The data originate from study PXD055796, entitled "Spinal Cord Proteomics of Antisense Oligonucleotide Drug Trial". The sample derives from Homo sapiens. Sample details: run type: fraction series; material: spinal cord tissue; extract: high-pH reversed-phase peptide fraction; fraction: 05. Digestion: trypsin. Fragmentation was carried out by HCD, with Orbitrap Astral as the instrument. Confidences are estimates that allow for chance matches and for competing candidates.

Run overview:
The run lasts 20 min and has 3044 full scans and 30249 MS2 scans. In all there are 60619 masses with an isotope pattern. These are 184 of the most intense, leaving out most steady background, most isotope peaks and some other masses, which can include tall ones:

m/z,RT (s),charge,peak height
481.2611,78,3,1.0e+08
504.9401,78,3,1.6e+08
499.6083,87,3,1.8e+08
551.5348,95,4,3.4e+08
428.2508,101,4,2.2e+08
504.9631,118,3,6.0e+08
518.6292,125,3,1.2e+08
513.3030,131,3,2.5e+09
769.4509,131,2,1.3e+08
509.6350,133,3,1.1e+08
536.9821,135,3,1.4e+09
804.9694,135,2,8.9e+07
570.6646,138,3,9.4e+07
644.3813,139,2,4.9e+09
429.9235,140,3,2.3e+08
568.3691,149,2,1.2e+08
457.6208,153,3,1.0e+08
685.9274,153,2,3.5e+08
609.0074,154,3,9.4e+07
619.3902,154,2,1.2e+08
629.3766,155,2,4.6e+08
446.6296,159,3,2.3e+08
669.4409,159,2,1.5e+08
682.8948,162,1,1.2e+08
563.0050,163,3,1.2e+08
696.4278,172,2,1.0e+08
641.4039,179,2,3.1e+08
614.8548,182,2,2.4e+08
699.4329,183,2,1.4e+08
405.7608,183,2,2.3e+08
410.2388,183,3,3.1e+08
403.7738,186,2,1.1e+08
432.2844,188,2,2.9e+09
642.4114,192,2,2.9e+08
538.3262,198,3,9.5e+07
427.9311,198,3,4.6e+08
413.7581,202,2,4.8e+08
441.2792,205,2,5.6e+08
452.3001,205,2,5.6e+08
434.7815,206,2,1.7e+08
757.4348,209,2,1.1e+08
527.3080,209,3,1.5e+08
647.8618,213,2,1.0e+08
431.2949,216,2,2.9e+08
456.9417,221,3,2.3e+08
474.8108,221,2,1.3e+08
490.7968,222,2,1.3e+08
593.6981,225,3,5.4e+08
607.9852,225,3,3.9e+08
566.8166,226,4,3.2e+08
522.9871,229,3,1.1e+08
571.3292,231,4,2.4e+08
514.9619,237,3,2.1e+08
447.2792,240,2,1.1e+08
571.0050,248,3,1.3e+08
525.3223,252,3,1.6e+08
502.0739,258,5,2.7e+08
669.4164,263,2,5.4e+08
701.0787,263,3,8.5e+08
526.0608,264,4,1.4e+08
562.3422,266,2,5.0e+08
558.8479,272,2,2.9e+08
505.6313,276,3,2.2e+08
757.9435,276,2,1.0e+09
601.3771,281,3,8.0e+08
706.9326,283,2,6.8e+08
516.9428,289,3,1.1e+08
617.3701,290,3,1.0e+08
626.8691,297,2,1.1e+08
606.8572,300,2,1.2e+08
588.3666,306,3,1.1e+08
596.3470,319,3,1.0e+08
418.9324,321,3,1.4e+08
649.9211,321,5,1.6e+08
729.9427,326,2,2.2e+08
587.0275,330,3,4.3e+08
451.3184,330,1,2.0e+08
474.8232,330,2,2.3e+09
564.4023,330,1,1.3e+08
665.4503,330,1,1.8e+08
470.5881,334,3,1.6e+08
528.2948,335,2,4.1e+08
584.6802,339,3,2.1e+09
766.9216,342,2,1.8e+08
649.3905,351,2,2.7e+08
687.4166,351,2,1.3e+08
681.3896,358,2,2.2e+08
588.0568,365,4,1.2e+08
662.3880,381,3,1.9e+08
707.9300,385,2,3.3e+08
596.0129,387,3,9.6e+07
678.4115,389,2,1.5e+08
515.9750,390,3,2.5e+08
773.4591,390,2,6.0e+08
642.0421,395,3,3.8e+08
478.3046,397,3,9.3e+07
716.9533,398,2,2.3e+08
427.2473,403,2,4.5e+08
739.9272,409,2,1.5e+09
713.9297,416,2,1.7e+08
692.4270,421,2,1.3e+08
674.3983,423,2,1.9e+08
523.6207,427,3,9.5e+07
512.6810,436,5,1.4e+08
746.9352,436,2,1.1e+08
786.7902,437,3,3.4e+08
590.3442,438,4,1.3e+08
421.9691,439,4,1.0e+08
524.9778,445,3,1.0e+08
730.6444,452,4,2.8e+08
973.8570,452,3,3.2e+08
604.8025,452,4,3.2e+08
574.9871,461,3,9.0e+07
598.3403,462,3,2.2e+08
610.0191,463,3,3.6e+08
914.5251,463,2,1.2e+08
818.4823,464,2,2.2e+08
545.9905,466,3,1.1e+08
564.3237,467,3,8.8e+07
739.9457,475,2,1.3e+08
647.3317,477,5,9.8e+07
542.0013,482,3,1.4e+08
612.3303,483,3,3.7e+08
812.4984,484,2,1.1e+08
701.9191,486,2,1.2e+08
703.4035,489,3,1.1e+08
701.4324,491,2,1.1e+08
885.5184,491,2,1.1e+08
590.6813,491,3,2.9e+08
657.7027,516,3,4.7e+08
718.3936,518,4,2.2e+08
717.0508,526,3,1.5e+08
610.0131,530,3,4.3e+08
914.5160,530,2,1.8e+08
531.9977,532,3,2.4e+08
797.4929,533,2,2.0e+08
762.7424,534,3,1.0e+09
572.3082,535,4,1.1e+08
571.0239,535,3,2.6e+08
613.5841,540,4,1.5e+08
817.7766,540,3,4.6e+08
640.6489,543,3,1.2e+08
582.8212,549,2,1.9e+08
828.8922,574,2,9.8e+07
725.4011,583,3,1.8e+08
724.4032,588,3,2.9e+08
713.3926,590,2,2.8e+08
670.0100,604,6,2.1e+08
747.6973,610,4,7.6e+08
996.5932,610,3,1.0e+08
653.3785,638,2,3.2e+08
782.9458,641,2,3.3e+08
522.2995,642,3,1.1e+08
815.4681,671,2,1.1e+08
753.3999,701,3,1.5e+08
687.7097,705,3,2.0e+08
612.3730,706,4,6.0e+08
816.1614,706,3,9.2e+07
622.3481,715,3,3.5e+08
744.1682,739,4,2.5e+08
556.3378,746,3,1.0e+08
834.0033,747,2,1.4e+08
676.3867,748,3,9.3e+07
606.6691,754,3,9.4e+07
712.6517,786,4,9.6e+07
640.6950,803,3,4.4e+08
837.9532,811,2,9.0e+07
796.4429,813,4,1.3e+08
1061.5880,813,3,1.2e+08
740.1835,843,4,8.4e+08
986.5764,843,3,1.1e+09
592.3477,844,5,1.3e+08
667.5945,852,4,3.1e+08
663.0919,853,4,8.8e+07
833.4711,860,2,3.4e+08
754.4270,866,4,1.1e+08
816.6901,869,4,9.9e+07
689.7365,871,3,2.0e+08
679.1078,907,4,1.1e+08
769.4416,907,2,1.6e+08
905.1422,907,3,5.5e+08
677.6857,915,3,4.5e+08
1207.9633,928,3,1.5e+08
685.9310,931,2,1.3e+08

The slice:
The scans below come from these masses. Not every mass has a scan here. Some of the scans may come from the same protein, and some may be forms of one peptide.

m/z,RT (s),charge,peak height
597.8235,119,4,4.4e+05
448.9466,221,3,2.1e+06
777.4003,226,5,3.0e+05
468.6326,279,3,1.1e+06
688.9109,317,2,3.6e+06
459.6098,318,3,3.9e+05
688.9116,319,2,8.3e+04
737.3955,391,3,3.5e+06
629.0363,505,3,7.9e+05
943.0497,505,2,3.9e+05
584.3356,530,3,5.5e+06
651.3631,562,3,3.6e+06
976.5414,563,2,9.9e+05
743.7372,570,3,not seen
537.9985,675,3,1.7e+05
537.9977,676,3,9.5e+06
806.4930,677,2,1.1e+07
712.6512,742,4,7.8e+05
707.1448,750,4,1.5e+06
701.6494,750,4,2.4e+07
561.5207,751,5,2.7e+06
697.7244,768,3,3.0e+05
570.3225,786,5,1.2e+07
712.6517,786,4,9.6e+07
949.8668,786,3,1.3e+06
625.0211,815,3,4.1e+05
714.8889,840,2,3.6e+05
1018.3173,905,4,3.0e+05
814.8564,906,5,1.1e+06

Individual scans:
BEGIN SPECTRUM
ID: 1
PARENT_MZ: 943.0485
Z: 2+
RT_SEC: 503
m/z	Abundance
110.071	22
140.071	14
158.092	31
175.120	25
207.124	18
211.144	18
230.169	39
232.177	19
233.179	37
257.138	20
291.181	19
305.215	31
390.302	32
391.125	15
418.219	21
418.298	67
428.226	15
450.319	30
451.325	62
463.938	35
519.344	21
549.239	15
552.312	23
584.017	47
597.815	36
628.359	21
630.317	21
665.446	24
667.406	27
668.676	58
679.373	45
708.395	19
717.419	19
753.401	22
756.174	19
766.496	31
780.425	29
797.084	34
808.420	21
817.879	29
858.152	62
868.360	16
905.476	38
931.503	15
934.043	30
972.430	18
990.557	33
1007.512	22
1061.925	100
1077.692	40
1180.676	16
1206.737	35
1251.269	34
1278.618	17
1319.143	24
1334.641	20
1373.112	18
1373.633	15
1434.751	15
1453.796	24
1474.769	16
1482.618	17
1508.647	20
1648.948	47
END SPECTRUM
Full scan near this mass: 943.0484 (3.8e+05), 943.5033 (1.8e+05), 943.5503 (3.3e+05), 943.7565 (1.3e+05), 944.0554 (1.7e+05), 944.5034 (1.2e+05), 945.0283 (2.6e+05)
Peptide: [TMTpro]-ITC[Carbamidomethyl]EPITTTLK[TMTpro]
Reliability: 0.99
Protein: Sodium channel protein type 7 subunit alpha (SCN7A, Q01118)
Assignments:
intact tag: 305.215
a1: 390.302
int(TC[Carbamidomethyl]E): 391.125
b1: 418.298
y1: 451.325
b2: 519.344
y3: 665.446
b3: 679.373
y4: 766.496
a4: 780.425
b4: 808.420
b5: 905.476
precursor-H2O^2+: 934.043
y7: 1077.692
y8: 1206.737

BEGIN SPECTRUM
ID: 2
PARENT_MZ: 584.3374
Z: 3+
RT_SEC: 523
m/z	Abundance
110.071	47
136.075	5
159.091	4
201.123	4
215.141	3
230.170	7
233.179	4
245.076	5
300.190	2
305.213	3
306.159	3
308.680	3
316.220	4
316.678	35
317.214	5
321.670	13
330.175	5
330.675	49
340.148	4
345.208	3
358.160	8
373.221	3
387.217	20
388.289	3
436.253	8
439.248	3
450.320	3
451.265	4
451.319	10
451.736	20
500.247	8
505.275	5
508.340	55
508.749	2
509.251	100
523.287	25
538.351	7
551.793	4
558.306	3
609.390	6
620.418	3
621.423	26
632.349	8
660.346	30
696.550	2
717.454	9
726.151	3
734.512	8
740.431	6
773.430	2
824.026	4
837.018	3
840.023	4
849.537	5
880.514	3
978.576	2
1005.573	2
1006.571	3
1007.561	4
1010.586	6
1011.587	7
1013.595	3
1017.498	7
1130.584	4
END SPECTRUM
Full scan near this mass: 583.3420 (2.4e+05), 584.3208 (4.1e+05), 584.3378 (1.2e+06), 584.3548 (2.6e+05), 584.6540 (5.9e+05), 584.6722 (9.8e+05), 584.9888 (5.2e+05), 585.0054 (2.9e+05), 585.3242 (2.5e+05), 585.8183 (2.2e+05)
Peptide: [TMTpro]-MSHLEDILGK[TMTpro]
Reliability: 0.99
Protein: SUN domain-containing protein 1 (SUN1, O94901)
Assignments:
H immonium: 110.071
int(ED): 245.076
intact tag: 305.213
b3-H2O^2+: 321.670
b3^2+: 330.675
int(LED-H2O): 340.148
int(LED): 358.160
b4^2+: 387.217
b1: 436.253
y1: 451.319
b5^2+: 451.736
b6-H2O^2+: 500.247
b2-H2O: 505.275
y2: 508.340
b6^2+: 509.251
b2: 523.287
y3: 621.423
a3: 632.349
b3: 660.346
y4: 734.512
b4: 773.430
y5: 849.537
y6: 978.576
b6: 1017.498
b7: 1130.584

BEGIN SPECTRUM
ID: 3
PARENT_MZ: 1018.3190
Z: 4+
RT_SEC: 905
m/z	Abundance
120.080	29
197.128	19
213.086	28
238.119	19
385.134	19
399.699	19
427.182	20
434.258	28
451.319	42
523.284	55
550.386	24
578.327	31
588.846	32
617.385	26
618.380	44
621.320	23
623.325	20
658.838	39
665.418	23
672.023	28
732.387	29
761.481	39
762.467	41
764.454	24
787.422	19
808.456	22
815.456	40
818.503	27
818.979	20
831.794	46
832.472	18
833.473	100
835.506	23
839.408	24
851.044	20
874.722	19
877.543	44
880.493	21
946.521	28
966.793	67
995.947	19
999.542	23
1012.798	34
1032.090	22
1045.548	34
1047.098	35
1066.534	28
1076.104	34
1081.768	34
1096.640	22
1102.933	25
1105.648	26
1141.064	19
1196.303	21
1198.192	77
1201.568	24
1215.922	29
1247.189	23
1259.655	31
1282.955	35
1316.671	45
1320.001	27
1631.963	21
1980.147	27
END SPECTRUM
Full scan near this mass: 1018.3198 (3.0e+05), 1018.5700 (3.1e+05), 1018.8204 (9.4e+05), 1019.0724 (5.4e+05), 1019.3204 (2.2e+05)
Peptide: [TMTpro]-ELASQPDVDGFLVGGASLK[TMTpro]PEFVDIINAK[TMTpro]Q
Reliability: 0.90
Protein: Triosephosphate isomerase (TPI1, P60174)
Assignments:
F immonium: 120.080
int(PDVD): 427.182
b1: 434.258
b3: 618.380
y4: 764.454
b5-H2O: 815.456
b5: 833.473
y5: 877.543
b7: 1045.548
y14-H2O^2+: 1096.640
y7: 1105.648
y17^2+: 1198.192
b19^2+: 1247.189
b9: 1259.655
b10: 1316.671

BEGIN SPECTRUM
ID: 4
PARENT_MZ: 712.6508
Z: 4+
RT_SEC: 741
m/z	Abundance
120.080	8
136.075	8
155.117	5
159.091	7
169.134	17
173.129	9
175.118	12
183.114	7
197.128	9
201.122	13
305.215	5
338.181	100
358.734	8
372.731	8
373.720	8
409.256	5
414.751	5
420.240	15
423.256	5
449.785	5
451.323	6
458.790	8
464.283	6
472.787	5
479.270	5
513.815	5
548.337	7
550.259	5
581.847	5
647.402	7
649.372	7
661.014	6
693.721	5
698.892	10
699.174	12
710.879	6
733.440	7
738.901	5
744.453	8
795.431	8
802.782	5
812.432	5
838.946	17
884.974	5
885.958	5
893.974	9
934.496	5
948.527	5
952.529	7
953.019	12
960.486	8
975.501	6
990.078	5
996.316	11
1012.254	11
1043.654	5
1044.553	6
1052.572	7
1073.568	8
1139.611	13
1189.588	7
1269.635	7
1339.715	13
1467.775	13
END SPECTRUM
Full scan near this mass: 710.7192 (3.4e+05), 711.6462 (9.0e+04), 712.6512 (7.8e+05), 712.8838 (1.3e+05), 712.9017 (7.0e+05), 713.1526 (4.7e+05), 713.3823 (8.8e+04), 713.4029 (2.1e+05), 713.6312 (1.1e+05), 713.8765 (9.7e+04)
Peptide: DK[TMTpro]PVTVVQSIGTEVIGTLRPDYR
Reliability: 0.99
Protein: Isoform 2 of Hepatic and glial cell adhesion molecule (HEPACAM, Q14CZ8-2) (or a close relative)
Assignments:
Y immonium: 136.075
int(PV-CO): 169.134
int(VT-CO): 173.129
y1: 175.118
int(VT-H2O): 183.114
int(PV): 197.128
int(VT): 201.122
intact tag: 305.215
y2: 338.181
b4^2+: 372.731
b5^2+: 423.256
b6-NH3^2+: 464.283
b6^2+: 472.787
b7-NH3^2+: 513.815
b2: 548.337
y4: 550.259
y13^2+: 738.901
b4: 744.453
y14^2+: 795.431
y15^2+: 838.946
y16-H2O^2+: 893.974
y17^2+: 952.529
y8-NH3: 960.486
b7: 1043.654
y19^2+: 1052.572
y9-NH3: 1073.568

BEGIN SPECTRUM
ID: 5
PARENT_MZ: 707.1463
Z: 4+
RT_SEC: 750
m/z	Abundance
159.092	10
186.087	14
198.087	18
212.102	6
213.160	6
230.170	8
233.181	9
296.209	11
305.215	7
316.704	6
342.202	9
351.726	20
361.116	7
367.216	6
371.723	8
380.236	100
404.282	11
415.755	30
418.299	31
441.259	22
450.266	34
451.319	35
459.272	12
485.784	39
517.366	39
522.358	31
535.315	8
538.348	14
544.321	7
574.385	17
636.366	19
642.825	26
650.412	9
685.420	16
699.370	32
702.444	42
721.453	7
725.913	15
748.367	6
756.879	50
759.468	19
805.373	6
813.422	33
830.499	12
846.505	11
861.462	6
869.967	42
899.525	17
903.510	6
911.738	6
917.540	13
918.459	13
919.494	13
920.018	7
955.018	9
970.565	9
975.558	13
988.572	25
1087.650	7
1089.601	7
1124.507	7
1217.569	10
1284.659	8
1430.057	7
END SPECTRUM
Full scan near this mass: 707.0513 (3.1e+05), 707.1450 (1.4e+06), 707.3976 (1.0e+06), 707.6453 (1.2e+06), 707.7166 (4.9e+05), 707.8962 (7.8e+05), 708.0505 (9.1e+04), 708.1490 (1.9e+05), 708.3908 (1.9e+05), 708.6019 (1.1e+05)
Peptide: [TMTpro]-LVGQGASAVLLDLPNSGGEAQAK[TMTpro] + a sodium ion in place of a proton (+21.982 Da) (site open)
Reliability: 0.90
Protein: 3-hydroxyacyl-CoA dehydrogenase type-2 (HSD17B10, Q99714)
Assignments:
int(GQ): 186.087
int(PN): 212.102
int(VL): 213.160
intact tag: 305.215
int(LLD): 342.202
b1: 418.299
y1: 451.319
b2: 517.366
y2: 522.358
b3: 574.385
y10^2+: 642.825
y3: 650.412
b4-NH3: 685.420
y11^2+: 699.370
b4: 702.444
y4: 721.453
y12-NH3^2+: 748.367
y12^2+: 756.879
b5: 759.468
y13^2+: 813.422
b6: 830.499
y14-NH3^2+: 861.462
y14^2+: 869.967
b7-H2O: 899.525
b7: 917.540
y15^2+: 919.494
y16^2+: 955.018
b8-H2O: 970.565
b8: 988.572
b9: 1087.650
y10: 1284.659

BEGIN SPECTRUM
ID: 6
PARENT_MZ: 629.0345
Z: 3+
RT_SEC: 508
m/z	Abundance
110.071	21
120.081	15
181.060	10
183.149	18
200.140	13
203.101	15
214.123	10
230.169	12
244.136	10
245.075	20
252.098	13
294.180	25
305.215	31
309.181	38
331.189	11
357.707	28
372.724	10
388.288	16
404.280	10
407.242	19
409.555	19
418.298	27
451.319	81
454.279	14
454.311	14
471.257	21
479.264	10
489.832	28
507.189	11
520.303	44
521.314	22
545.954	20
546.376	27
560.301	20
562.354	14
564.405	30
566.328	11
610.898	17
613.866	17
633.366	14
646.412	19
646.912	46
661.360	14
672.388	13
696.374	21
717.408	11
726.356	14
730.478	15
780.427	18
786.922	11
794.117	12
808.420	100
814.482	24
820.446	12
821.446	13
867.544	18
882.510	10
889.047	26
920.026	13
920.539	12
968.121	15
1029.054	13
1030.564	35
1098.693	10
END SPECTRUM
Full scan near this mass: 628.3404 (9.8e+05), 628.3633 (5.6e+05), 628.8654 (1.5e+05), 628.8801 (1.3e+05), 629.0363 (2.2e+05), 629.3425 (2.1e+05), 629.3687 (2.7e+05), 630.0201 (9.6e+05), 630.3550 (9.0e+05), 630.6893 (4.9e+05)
The same neutral mass as scan 1, in a different charge state and at about the same time. The peaks in common include scan 1's b1, b4 and y1.
Peptide: [TMTpro]-ITC[Carbamidomethyl]EPITTTLK[TMTpro]
Reliability: 0.98
Protein: Sodium channel protein type 7 subunit alpha (SCN7A, Q01118)
Assignments:
intact tag: 305.215
b1: 418.298
y1: 451.319
y2: 564.405
b3-H2O: 661.360
a4: 780.427
b4: 808.420
y5: 867.544

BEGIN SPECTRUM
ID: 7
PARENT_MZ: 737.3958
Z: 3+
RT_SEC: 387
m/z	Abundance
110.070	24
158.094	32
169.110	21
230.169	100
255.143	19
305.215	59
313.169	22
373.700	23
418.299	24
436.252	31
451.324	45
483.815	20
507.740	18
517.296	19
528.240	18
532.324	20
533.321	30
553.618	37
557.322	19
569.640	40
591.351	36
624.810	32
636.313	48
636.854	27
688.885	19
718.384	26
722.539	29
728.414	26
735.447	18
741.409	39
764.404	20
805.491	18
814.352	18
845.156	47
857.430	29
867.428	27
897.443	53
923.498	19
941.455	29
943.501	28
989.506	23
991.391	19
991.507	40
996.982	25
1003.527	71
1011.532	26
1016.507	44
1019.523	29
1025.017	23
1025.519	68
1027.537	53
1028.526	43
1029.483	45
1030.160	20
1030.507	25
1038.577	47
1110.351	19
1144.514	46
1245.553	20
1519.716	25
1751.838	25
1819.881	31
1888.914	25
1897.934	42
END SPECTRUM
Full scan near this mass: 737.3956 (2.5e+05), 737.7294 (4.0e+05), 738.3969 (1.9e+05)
Peptide: [TMTpro]-IDK[TMTpro]TDYMVGSYGPR
Reliability: 0.90
Protein: Rho GDP-dissociation inhibitor 1 (ARHGDIA, P52565)
Assignments:
y1-NH3: 158.094
y2-NH3: 255.143
intact tag: 305.215
b1: 418.299
b2: 533.321
b5^2+: 591.351
y6: 636.313
y9: 1029.483
y10: 1144.514
y11: 1245.553

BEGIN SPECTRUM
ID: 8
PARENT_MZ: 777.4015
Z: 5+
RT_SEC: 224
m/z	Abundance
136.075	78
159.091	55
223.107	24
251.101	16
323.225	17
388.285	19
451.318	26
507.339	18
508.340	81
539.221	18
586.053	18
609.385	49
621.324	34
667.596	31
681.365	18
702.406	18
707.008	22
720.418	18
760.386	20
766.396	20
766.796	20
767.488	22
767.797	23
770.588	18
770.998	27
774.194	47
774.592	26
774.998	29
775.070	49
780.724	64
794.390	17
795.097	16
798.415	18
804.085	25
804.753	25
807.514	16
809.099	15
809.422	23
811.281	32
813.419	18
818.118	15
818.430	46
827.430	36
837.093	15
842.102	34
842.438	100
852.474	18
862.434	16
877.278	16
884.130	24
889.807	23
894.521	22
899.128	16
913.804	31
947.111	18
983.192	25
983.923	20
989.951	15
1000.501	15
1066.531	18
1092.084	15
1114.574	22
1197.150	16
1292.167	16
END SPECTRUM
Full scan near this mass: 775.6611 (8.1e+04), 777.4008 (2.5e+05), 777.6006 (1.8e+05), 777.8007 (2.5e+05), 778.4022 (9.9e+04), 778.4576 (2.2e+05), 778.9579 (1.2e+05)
Peptide: no peptide assigned

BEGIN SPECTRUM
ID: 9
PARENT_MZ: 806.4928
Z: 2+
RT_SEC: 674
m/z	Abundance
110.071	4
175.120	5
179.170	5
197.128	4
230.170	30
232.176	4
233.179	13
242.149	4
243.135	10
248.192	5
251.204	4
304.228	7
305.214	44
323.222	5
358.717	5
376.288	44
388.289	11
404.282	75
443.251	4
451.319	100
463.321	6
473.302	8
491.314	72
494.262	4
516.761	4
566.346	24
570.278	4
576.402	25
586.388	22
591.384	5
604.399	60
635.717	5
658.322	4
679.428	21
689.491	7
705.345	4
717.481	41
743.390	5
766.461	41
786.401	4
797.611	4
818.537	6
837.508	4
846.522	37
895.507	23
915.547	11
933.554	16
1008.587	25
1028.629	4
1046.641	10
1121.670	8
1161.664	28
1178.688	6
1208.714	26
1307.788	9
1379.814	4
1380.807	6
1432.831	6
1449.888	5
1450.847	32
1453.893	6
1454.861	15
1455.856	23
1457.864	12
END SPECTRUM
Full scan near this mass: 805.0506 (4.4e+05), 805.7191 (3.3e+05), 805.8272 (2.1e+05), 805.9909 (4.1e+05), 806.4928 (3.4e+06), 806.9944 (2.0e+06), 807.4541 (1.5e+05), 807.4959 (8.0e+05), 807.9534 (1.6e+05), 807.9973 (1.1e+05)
Peptide: [TMTpro]-VSILESLDK[TMTpro]
Reliability: 0.99
Protein: cAMP-dependent protein kinase type I-alpha regulatory subunit (PRKAR1A, P10644)
Assignments:
int(LE): 243.135
intact tag: 305.214
a1: 376.288
b1: 404.282
int(SILE): 443.251
y1: 451.319
a2: 463.321
b2-H2O: 473.302
b2: 491.314
y2: 566.346
a3: 576.402
b3-H2O: 586.388
b3: 604.399
y3: 679.428
a4: 689.491
b4: 717.481
y4: 766.461
b5: 846.522
y5: 895.507
b6-H2O: 915.547
b6: 933.554
y6: 1008.587
b7-H2O: 1028.629
b7: 1046.641
y7: 1121.670
b8: 1161.664

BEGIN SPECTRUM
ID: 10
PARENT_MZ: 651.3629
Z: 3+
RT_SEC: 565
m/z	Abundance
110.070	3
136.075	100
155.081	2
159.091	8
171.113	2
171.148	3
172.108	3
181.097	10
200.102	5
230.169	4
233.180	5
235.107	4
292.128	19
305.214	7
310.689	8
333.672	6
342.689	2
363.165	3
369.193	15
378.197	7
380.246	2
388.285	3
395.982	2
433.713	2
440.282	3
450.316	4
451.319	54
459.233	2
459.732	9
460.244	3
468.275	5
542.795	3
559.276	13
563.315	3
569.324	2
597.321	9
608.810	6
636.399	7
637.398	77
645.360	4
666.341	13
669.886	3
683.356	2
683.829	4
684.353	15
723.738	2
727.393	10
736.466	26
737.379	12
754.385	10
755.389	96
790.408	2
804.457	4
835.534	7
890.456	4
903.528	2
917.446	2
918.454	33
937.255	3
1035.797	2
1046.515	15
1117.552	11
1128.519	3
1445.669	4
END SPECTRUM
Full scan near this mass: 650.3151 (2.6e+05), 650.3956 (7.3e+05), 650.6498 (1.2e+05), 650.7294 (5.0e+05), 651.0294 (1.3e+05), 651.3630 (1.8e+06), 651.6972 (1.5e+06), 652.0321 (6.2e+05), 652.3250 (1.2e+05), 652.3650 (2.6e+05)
Peptide: [TMTpro]-YESAYQAVVWK[TMTpro]
Reliability: 0.99
Protein: Stonin-1 (STON1, Q9Y6Q2)
Assignments:
Y immonium: 136.075
W immonium: 159.091
int(AV): 171.113
int(QA-CO): 172.108
int(QA): 200.102
int(AY): 235.107
int(YQ): 292.128
intact tag: 305.214
y2-NH3^2+: 310.689
int(AYQ): 363.165
a1: 440.282
y1: 451.319
b1: 468.275
a2: 569.324
b2: 597.321
y2: 637.398
precursor-H2O^3+: 645.360
b3-H2O: 666.341
b3: 684.353
a4: 727.393
y3: 736.466
b4-H2O: 737.379
b4: 755.389
y4: 835.534
a5: 890.456
b5: 918.454
b6: 1046.515
b7: 1117.552

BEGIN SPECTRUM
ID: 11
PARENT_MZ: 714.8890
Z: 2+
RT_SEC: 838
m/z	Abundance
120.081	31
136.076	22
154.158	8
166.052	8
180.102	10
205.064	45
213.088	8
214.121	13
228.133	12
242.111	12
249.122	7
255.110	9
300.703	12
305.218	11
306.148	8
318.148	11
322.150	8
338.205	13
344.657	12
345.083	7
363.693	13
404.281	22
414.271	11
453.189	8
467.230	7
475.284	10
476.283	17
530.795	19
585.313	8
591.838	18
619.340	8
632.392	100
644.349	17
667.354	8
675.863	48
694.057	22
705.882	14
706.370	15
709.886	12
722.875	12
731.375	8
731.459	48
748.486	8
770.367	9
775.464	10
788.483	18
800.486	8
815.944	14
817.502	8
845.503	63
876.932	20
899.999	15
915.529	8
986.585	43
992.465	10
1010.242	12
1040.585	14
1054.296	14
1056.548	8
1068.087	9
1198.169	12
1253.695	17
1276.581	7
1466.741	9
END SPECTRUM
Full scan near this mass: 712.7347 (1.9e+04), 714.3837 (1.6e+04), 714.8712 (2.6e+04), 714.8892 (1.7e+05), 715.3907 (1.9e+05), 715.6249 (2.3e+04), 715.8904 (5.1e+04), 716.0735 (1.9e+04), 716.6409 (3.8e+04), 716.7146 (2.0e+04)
Peptide: [TMTpro]-VLDVNLM[Oxidation]GTF
Reliability: 0.30
Protein: 3-hydroxyacyl-CoA dehydrogenase type-2 (HSD17B10, Q99714), if the peptide is right
Assignments:
F immonium: 120.081
y2-H2O: 249.122
y3-H2O: 306.148
int(LM[Oxidation]G): 318.148
b1: 404.281
y4-H2O: 453.189
b3: 632.392
precursor-H2O^2+: 705.882
precursor-NH3^2+: 706.370
b4: 731.459
b5: 845.503

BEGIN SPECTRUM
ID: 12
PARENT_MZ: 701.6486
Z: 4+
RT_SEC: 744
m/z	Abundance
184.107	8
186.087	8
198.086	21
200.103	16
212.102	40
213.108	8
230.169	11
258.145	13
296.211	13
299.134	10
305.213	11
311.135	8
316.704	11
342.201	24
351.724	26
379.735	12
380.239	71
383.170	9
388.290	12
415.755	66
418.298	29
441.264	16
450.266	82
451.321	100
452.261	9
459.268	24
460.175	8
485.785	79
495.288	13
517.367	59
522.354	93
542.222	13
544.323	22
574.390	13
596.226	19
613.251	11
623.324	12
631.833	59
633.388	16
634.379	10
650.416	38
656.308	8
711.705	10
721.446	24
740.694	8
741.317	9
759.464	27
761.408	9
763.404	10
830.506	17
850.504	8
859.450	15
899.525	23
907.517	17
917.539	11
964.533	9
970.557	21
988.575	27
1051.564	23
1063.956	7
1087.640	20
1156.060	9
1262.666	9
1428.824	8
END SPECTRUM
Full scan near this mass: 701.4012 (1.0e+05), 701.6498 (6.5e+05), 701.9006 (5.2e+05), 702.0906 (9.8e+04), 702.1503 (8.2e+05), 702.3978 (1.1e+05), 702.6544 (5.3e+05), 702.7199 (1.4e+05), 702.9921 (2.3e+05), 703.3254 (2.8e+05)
Compared with scan 5, this peptide measures about 21.99 Da lighter. Recurring here: that scan's b6, b7, b8, b9, y1, y2, y3 and y4. Shifted by that mass, divided by the ion's charge: scan 5's y10 to 1262.666, y10^2+ to 631.833.
Peptide: [TMTpro]-LVGQGASAVLLDLPNSGGEAQAK[TMTpro]
Reliability: 0.99
Protein: 3-hydroxyacyl-CoA dehydrogenase type-2 (HSD17B10, Q99714)
Assignments:
int(PN-CO): 184.107
int(GQ): 186.087
int(AQ): 200.103
int(PN): 212.102
int(SAV): 258.145
int(PNS): 299.134
intact tag: 305.213
int(LLD): 342.201
b1: 418.298
y1: 451.321
b2: 517.367
y2: 522.354
int(PNSGGE): 542.222
b3: 574.390
y10-NH3^2+: 623.324
y10^2+: 631.833
y3-NH3: 633.388
y3: 650.416
y4: 721.446
b5: 759.464
b6: 830.506
y5: 850.504
b7-H2O: 899.525
y6: 907.517
b7: 917.539
y7: 964.533
b8-H2O: 970.557
b8: 988.575
y8: 1051.564
b9: 1087.640
y10: 1262.666
b12: 1428.824

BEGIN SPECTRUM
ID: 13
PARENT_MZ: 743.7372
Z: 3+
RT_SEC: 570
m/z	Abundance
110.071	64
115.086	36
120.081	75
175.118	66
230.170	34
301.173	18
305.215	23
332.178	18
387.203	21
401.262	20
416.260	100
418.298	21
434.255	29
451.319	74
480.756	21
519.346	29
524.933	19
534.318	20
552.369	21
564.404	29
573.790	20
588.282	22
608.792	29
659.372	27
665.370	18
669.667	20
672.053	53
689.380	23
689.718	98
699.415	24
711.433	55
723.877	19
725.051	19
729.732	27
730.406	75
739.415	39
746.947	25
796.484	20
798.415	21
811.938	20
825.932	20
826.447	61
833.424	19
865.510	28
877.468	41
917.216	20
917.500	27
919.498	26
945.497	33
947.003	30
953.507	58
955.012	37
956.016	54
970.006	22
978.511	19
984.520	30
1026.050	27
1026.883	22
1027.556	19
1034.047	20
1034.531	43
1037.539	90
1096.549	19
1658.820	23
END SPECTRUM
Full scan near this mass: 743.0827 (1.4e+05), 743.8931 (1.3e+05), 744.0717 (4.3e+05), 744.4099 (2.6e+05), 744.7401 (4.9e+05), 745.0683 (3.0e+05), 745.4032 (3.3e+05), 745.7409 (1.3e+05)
Peptide: [TMTpro]-VTN[Ammonia-loss]GAFTGEISPGM[Oxidation]IK[TMTpro]
Reliability: 0.45
Other possibilities: [TMTpro]-VTN[Ammonia-loss]GAFTGEISP[Oxidation]GMIK[TMTpro], 0.30
The site of the modification is ambiguous.
Protein: Triosephosphate isomerase (TPI1, P60174), if the peptide is right
Assignments under the best match:
F immonium: 120.081
intact tag: 305.215
y1: 451.319
y2: 564.404
b4: 659.372
y3: 711.433
b5: 730.406
y5: 865.510
b6: 877.468
b7: 978.511

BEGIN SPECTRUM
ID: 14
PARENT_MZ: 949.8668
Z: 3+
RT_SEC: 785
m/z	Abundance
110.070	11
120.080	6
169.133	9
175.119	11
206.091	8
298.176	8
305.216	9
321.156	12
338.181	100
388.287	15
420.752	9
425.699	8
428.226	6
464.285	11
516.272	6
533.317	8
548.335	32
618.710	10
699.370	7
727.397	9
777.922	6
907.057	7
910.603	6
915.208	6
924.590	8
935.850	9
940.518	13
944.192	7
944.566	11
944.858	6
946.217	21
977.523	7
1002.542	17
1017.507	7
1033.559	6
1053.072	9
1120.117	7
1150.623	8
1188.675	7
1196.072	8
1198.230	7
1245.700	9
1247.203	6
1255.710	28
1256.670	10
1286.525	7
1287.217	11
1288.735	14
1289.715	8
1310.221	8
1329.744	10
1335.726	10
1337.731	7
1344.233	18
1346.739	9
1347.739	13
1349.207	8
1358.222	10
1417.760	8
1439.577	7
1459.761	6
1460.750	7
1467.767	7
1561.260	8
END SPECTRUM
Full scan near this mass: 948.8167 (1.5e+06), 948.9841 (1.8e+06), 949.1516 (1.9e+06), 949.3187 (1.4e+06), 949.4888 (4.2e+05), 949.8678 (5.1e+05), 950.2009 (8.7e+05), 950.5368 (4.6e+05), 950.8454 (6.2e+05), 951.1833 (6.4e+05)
The same neutral mass as scan 4, in a different charge state. Shared peaks include that scan's b2, y1 and y2.
Peptide: DK[TMTpro]PVTVVQSIGTEVIGTLRPDYR
Reliability: 0.60
Protein: Isoform 2 of Hepatic and glial cell adhesion molecule (HEPACAM, Q14CZ8-2) (or a close relative), if the peptide is right
Assignments:
y1: 175.119
int(PVT): 298.176
intact tag: 305.216
y2-NH3: 321.156
y2: 338.181
b6-NH3^2+: 464.285
b2: 548.335
precursor-NH3^3+: 944.192
b6: 944.566
y8: 977.523
y21^2+: 1150.623
b21-NH3^2+: 1247.203
b21^2+: 1255.710
y13-NH3: 1459.761

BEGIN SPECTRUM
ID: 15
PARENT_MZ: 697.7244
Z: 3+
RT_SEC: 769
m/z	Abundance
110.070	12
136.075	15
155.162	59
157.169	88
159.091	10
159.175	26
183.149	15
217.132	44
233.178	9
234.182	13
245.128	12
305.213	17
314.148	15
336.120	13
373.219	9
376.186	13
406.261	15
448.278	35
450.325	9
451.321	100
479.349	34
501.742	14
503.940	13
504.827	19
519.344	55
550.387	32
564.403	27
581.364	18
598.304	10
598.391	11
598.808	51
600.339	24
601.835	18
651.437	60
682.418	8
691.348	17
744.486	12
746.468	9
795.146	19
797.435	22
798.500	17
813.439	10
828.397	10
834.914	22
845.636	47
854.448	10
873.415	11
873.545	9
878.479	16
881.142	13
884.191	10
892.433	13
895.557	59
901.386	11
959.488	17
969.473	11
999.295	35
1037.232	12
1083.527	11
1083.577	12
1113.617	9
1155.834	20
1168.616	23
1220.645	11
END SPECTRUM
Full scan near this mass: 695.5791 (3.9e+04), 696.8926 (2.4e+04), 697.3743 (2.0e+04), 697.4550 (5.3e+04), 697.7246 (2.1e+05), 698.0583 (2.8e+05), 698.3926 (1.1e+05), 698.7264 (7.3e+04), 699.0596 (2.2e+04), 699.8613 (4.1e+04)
Peptide: [TMTpro]-TLYN[Deamidated]GDNLPFSLK[TMTpro]
Reliability: 0.99
Protein: Stonin-1 (STON1, Q9Y6Q2)
Assignments:
Y immonium: 136.075
intact tag: 305.213
int(YN[Deamidated]G): 336.120
b1: 406.261
y5^2+: 448.278
y1: 451.321
y6^2+: 504.827
b2: 519.344
y2: 564.403
y3: 651.437
b3: 682.418
b4: 797.435
y4: 798.500
b5: 854.448
y5: 895.557
b6: 969.473
b7: 1083.527

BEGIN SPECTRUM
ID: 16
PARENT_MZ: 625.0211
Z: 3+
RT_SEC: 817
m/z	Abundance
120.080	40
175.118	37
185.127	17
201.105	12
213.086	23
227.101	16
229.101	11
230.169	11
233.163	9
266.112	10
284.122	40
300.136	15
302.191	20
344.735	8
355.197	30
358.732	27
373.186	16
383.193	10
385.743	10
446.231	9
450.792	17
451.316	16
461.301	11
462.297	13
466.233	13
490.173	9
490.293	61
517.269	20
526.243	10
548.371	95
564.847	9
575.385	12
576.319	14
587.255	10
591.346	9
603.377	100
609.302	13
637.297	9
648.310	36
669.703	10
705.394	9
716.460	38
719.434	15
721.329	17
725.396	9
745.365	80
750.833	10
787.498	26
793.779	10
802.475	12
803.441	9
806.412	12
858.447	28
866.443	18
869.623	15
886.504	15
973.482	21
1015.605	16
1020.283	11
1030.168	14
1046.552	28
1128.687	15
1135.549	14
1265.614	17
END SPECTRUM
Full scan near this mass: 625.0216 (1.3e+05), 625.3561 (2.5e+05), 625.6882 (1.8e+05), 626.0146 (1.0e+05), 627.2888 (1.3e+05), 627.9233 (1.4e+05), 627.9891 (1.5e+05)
Peptide: [TMTpro]-GQLIALDLPMAVGDR
Reliability: 0.99
Protein: Sodium channel protein type 7 subunit alpha (SCN7A, Q01118)
Assignments:
y1: 175.118
int(IA): 185.127
int(PM-CO): 201.105
int(PM): 229.101
int(PMA): 300.136
y7^2+: 373.186
y4: 446.231
a2: 462.297
b2: 490.293
y5: 517.269
a3: 575.385
b3: 603.377
y6: 648.310
b4: 716.460
y7: 745.365
b5: 787.498
y8: 858.447
y9: 973.482
b7: 1015.605
b8: 1128.687

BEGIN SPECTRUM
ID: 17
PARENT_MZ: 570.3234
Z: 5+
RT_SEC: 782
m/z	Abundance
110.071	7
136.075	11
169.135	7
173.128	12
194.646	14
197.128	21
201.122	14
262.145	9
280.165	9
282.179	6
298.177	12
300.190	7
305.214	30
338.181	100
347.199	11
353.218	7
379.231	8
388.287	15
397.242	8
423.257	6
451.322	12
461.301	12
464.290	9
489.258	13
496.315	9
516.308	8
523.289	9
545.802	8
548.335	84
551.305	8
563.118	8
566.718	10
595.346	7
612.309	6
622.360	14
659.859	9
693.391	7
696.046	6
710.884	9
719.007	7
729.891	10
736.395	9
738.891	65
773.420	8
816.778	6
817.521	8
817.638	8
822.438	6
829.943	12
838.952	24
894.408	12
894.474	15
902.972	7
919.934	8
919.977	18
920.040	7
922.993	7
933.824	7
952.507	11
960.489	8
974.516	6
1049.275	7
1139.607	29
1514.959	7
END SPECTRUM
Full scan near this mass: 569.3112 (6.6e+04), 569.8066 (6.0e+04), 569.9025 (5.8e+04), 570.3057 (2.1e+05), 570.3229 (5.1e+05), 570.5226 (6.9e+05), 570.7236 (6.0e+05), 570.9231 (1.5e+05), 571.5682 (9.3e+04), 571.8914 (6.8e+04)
The same neutral mass as scan 4, in a different charge state. The peaks in common include that scan's b2, b5^2+, y2, y13^2+ and y15^2+.
Peptide: DK[TMTpro]PVTVVQSIGTEVIGTLRPDYR
Reliability: 0.99
Protein: Isoform 2 of Hepatic and glial cell adhesion molecule (HEPACAM, Q14CZ8-2) (or a close relative)
Assignments:
Y immonium: 136.075
int(PV-CO): 169.135
int(VT-CO): 173.128
int(PV): 197.128
int(VT): 201.122
int(PVT-H2O): 280.165
int(VTV-H2O): 282.179
int(PVT): 298.177
int(VTV): 300.190
intact tag: 305.214
y2: 338.181
int(PVTV): 397.242
b5^2+: 423.257
y8^2+: 489.258
int(PVTVV): 496.315
y9^2+: 545.802
b2: 548.335
precursor-H2O^5+: 566.718
y10^2+: 595.346
y11^2+: 659.859
y13-H2O^2+: 729.891
y13^2+: 738.891
y15-H2O^2+: 829.943
y15^2+: 838.952
y16-NH3^2+: 894.474
y16^2+: 902.972
y17^2+: 952.507
y8-NH3: 960.489

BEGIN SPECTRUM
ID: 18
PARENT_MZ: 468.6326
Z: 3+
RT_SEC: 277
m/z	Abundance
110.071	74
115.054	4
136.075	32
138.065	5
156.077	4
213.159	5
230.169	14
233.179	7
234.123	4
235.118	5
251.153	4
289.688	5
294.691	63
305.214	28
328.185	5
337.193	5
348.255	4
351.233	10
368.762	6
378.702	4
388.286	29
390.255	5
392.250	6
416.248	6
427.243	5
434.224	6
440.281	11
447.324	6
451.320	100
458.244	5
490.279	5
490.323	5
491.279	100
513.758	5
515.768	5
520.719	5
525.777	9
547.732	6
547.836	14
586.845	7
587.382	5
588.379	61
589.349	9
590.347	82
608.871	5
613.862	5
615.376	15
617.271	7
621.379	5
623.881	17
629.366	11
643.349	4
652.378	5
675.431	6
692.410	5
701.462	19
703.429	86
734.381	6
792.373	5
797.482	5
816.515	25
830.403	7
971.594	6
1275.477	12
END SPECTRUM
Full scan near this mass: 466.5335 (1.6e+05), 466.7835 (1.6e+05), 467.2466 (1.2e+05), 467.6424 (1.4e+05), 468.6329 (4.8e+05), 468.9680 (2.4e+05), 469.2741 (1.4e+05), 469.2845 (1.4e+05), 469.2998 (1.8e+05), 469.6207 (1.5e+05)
Peptide: [TMTpro]-ADVILHK[TMTpro]
Reliability: 0.85
Protein: Phospholipid-transporting ATPase ABCA1 (ABCA1, O95477)
Assignments:
H immonium: 110.071
int(VI): 213.159
int(LH): 251.153
y2^2+: 294.691
intact tag: 305.214
int(DVI): 328.185
a1: 348.255
y3^2+: 351.233
y1: 451.320
b2: 491.279
y2: 588.379
b3: 590.347
a4: 675.431
y3: 701.462
b4: 703.429
b5: 816.515

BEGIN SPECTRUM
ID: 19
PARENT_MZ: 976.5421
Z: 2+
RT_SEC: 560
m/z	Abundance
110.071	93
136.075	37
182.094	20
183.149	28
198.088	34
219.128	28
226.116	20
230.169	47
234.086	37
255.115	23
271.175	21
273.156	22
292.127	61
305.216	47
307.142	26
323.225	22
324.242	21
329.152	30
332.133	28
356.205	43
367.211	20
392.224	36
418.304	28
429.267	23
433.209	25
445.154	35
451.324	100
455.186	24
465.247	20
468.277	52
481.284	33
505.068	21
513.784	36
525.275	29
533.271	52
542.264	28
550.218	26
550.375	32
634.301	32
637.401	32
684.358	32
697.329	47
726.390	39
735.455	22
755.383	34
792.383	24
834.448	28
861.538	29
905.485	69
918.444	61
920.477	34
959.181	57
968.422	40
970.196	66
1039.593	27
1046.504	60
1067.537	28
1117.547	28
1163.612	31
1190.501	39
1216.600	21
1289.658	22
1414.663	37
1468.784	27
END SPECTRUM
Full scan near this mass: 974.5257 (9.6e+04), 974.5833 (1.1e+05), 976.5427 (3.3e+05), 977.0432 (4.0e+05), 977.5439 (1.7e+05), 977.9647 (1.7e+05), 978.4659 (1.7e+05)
Same neutral mass as scan 10, in a different charge state and at about the same time. The peaks in common include that scan's b1, b3, b4, b5, b6, b7, y1 and y2.
Peptide: [TMTpro]-YESAYQAVVWK[TMTpro]
Reliability: 0.99
Protein: Stonin-1 (STON1, Q9Y6Q2)
Assignments:
Y immonium: 136.075
intact tag: 305.216
y1: 451.324
b1: 468.277
y2: 637.401
b3: 684.358
b4: 755.383
b5: 918.444
b6: 1046.504
b7: 1117.547
b8: 1216.600

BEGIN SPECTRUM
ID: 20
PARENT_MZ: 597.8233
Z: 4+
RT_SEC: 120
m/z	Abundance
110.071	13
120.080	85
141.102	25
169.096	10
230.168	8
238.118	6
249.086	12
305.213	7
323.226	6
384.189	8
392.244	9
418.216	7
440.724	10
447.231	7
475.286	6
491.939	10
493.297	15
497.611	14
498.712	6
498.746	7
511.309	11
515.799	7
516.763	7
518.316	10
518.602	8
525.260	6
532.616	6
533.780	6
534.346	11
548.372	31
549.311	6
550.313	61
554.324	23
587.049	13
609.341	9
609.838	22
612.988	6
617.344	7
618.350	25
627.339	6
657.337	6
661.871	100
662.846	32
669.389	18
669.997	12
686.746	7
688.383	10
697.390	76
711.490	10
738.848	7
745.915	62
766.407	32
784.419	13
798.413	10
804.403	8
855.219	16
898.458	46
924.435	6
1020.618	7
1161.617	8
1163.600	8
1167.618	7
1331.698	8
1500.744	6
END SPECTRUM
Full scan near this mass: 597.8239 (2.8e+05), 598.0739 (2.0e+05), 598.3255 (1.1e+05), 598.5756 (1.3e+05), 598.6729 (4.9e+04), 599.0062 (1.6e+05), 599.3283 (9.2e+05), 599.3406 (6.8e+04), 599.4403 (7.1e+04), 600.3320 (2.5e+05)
Peptide: [TMTpro]-STGFSNPASQSTSQRPK[TMTpro]
Reliability: 0.99
Protein: Coiled-coil domain-containing protein 28A (CCDC28A, Q8IWP9)
Assignments:
F immonium: 120.080
int(PA-CO): 141.102
int(PA): 169.096
intact tag: 305.213
int(PASQ): 384.189
b1: 392.244
b2-H2O: 475.286
b2: 493.297
y11^3+: 497.611
y2: 548.372
b3: 550.313
y7^2+: 554.324
y8-H2O^2+: 609.341
y8-NH3^2+: 609.838
y8^2+: 618.350
y9^2+: 661.871
a4: 669.389
y10-H2O^2+: 688.383
b4: 697.390
y11^2+: 745.915
b5-H2O: 766.407
b5: 784.419
b6: 898.458
y6: 1020.618

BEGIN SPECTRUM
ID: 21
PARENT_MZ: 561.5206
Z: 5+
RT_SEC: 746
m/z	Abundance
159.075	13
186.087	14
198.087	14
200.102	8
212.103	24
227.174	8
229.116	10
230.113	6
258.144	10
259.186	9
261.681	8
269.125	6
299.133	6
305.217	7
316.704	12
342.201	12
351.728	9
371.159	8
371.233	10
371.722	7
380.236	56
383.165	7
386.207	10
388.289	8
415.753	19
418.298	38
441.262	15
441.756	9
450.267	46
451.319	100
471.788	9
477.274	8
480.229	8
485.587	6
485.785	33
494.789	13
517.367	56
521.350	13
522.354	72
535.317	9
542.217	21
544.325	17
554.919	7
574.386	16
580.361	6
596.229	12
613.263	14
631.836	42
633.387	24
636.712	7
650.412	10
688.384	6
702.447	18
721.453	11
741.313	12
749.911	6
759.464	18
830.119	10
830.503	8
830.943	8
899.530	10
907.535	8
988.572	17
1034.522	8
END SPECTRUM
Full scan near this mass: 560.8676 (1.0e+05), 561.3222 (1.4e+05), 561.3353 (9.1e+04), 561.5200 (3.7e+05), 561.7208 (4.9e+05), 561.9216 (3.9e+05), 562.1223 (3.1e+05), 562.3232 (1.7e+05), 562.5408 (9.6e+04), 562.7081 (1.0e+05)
Same neutral mass as scan 12, in a different charge state and at about the same time. Shared peaks include that scan's b5, b6, b8, y1, y2, y3, y4 and y10^2+.
Peptide: [TMTpro]-LVGQGASAVLLDLPNSGGEAQAK[TMTpro]
Reliability: 0.99
Protein: 3-hydroxyacyl-CoA dehydrogenase type-2 (HSD17B10, Q99714)
Assignments:
int(AS): 159.075
int(GQ): 186.087
int(AQ): 200.102
int(PN): 212.103
int(LL): 227.174
int(LD): 229.116
int(ASA): 230.113
int(SAV): 258.144
y2^2+: 261.681
int(PNS): 299.133
int(LLD): 342.201
b1: 418.298
y1: 451.319
b2: 517.367
y2: 522.354
int(PNSGGE): 542.217
b3: 574.386
y10^2+: 631.836
y3-NH3: 633.387
y3: 650.412
y11^2+: 688.384
b4: 702.447
y4: 721.453
b5: 759.464
b6: 830.503
b7-H2O: 899.530
b8: 988.572

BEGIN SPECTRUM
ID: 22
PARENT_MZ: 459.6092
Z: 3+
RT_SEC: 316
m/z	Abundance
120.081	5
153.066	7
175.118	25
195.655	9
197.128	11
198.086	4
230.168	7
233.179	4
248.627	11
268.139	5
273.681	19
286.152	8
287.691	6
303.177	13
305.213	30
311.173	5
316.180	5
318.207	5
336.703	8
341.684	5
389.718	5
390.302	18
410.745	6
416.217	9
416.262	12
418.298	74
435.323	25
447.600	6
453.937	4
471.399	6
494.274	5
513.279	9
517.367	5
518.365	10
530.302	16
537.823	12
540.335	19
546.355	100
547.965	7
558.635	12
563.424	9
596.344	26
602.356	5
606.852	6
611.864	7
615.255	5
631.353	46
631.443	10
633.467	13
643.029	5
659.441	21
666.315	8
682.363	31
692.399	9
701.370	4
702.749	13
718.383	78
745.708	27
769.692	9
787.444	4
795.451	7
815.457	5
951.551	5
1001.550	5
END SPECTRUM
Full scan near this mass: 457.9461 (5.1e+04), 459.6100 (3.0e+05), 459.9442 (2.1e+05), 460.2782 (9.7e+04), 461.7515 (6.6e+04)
Peptide: [TMTpro]-LQISTNLQR
Reliability: 0.99
Protein: DNA repair protein RAD50 (RAD50, Q92878)
Assignments:
y1: 175.118
y2-NH3: 286.152
y2: 303.177
intact tag: 305.213
y5^2+: 316.180
a1: 390.302
int(ISTN): 416.217
y3: 416.262
b1: 418.298
precursor-NH3^3+: 453.937
y4-NH3: 513.279
a2: 518.365
y4: 530.302
b2: 546.355
y5: 631.353
a3: 631.443
b3: 659.441
y6: 718.383

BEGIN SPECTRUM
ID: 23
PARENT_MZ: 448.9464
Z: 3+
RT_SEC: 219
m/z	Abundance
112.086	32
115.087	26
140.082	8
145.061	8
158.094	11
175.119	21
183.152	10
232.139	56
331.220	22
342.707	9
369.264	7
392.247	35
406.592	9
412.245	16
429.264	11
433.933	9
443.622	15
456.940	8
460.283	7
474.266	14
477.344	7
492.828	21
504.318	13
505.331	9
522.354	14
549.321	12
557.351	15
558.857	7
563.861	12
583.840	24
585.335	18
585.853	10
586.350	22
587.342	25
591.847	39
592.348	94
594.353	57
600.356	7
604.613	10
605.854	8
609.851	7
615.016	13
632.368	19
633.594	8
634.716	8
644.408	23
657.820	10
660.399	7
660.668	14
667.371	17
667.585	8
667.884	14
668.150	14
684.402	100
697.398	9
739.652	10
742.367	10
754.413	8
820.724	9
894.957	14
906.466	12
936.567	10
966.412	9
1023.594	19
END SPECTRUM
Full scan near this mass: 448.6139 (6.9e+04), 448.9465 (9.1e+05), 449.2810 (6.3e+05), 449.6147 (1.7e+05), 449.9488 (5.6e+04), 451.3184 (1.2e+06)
Peptide: [TMTpro]-SIRPLLEGR
Reliability: 0.99
Protein: ATP-dependent RNA helicase DDX18 (DDX18, Q9NVP1)
Assignments:
R-NH3 immonium: 112.086
y1-NH3: 158.094
y1: 175.119
y2: 232.139
b3^2+: 331.220
y6^2+: 342.707
b1: 392.247
y7-NH3^2+: 412.245
y4: 474.266
b6^2+: 492.828
b2: 505.331
b7^2+: 557.351
b8^2+: 585.853
y5: 587.342
b3-NH3: 644.408
y6-NH3: 667.371
y6: 684.402
y8-NH3: 936.567

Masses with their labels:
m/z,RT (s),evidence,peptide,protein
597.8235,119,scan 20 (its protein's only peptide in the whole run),[TMTpro]-STGFSNPASQSTSQRPK[TMTpro],CCDC28A (rests on one peptide)
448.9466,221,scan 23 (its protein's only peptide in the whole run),[TMTpro]-SIRPLLEGR,DDX18 (rests on one peptide)
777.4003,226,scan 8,unknown,-
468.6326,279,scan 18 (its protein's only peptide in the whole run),[TMTpro]-ADVILHK[TMTpro],ABCA1 (rests on one peptide)
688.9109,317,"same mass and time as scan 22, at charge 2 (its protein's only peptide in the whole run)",[TMTpro]-LQISTNLQR,RAD50 (rests on one peptide)
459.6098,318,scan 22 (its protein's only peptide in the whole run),[TMTpro]-LQISTNLQR,RAD50 (rests on one peptide)
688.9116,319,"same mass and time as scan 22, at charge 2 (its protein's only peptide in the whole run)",[TMTpro]-LQISTNLQR,RAD50 (rests on one peptide)
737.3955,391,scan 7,[TMTpro]-IDK[TMTpro]TDYMVGSYGPR,ARHGDIA
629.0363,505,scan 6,[TMTpro]-ITC[Carbamidomethyl]EPITTTLK[TMTpro],SCN7A
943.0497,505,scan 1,[TMTpro]-ITC[Carbamidomethyl]EPITTTLK[TMTpro],SCN7A
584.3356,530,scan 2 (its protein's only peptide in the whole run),[TMTpro]-MSHLEDILGK[TMTpro],SUN1 (rests on one peptide)
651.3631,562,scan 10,[TMTpro]-YESAYQAVVWK[TMTpro],STON1
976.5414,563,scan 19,[TMTpro]-YESAYQAVVWK[TMTpro],STON1
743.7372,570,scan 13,[TMTpro]-VTN[Ammonia-loss]GAFTGEISPGM[Oxidation]IK[TMTpro] (only a guess),"TPI1, if the peptide is right"
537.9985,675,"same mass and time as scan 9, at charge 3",[TMTpro]-VSILESLDK[TMTpro],PRKAR1A
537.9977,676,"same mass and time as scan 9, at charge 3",[TMTpro]-VSILESLDK[TMTpro],PRKAR1A
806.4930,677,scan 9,[TMTpro]-VSILESLDK[TMTpro],PRKAR1A
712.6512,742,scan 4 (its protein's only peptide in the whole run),DK[TMTpro]PVTVVQSIGTEVIGTLRPDYR,HEPACAM (or a close relative) (rests on one peptide)
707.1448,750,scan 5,[TMTpro]-LVGQGASAVLLDLPNSGGEAQAK[TMTpro] + a sodium ion in place of a proton (+21.982 Da) (site open),HSD17B10
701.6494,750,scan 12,[TMTpro]-LVGQGASAVLLDLPNSGGEAQAK[TMTpro],HSD17B10
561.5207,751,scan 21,[TMTpro]-LVGQGASAVLLDLPNSGGEAQAK[TMTpro],HSD17B10
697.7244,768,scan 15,[TMTpro]-TLYN[Deamidated]GDNLPFSLK[TMTpro],STON1
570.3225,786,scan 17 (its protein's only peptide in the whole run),DK[TMTpro]PVTVVQSIGTEVIGTLRPDYR,HEPACAM (or a close relative) (rests on one peptide)
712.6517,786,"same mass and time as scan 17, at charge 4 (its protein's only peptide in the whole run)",DK[TMTpro]PVTVVQSIGTEVIGTLRPDYR,HEPACAM (or a close relative) (rests on one peptide)
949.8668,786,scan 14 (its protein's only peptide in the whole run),DK[TMTpro]PVTVVQSIGTEVIGTLRPDYR (uncertain),"HEPACAM (or a close relative), if the peptide is right (rests on one peptide)"
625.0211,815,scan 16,[TMTpro]-GQLIALDLPMAVGDR,SCN7A
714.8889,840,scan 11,[TMTpro]-VLDVNLM[Oxidation]GTF (only a guess),"HSD17B10, if the peptide is right"
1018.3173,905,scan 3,[TMTpro]-ELASQPDVDGFLVGGASLK[TMTpro]PEFVDIINAK[TMTpro]Q,TPI1
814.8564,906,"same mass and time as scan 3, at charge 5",[TMTpro]-ELASQPDVDGFLVGGASLK[TMTpro]PEFVDIINAK[TMTpro]Q,TPI1

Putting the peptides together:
- Scans 1, 6 and 16: 2 peptides of Sodium channel protein type 7 subunit alpha (SCN7A, Q01118). These scans cover residues 1557-1571 and 1611-1621 of its 1682 residues.
- Scans 10, 15 and 19: 2 peptides of Stonin-1 (STON1, Q9Y6Q2). These scans cover residues 519-531 and 624-634 of its 735 residues.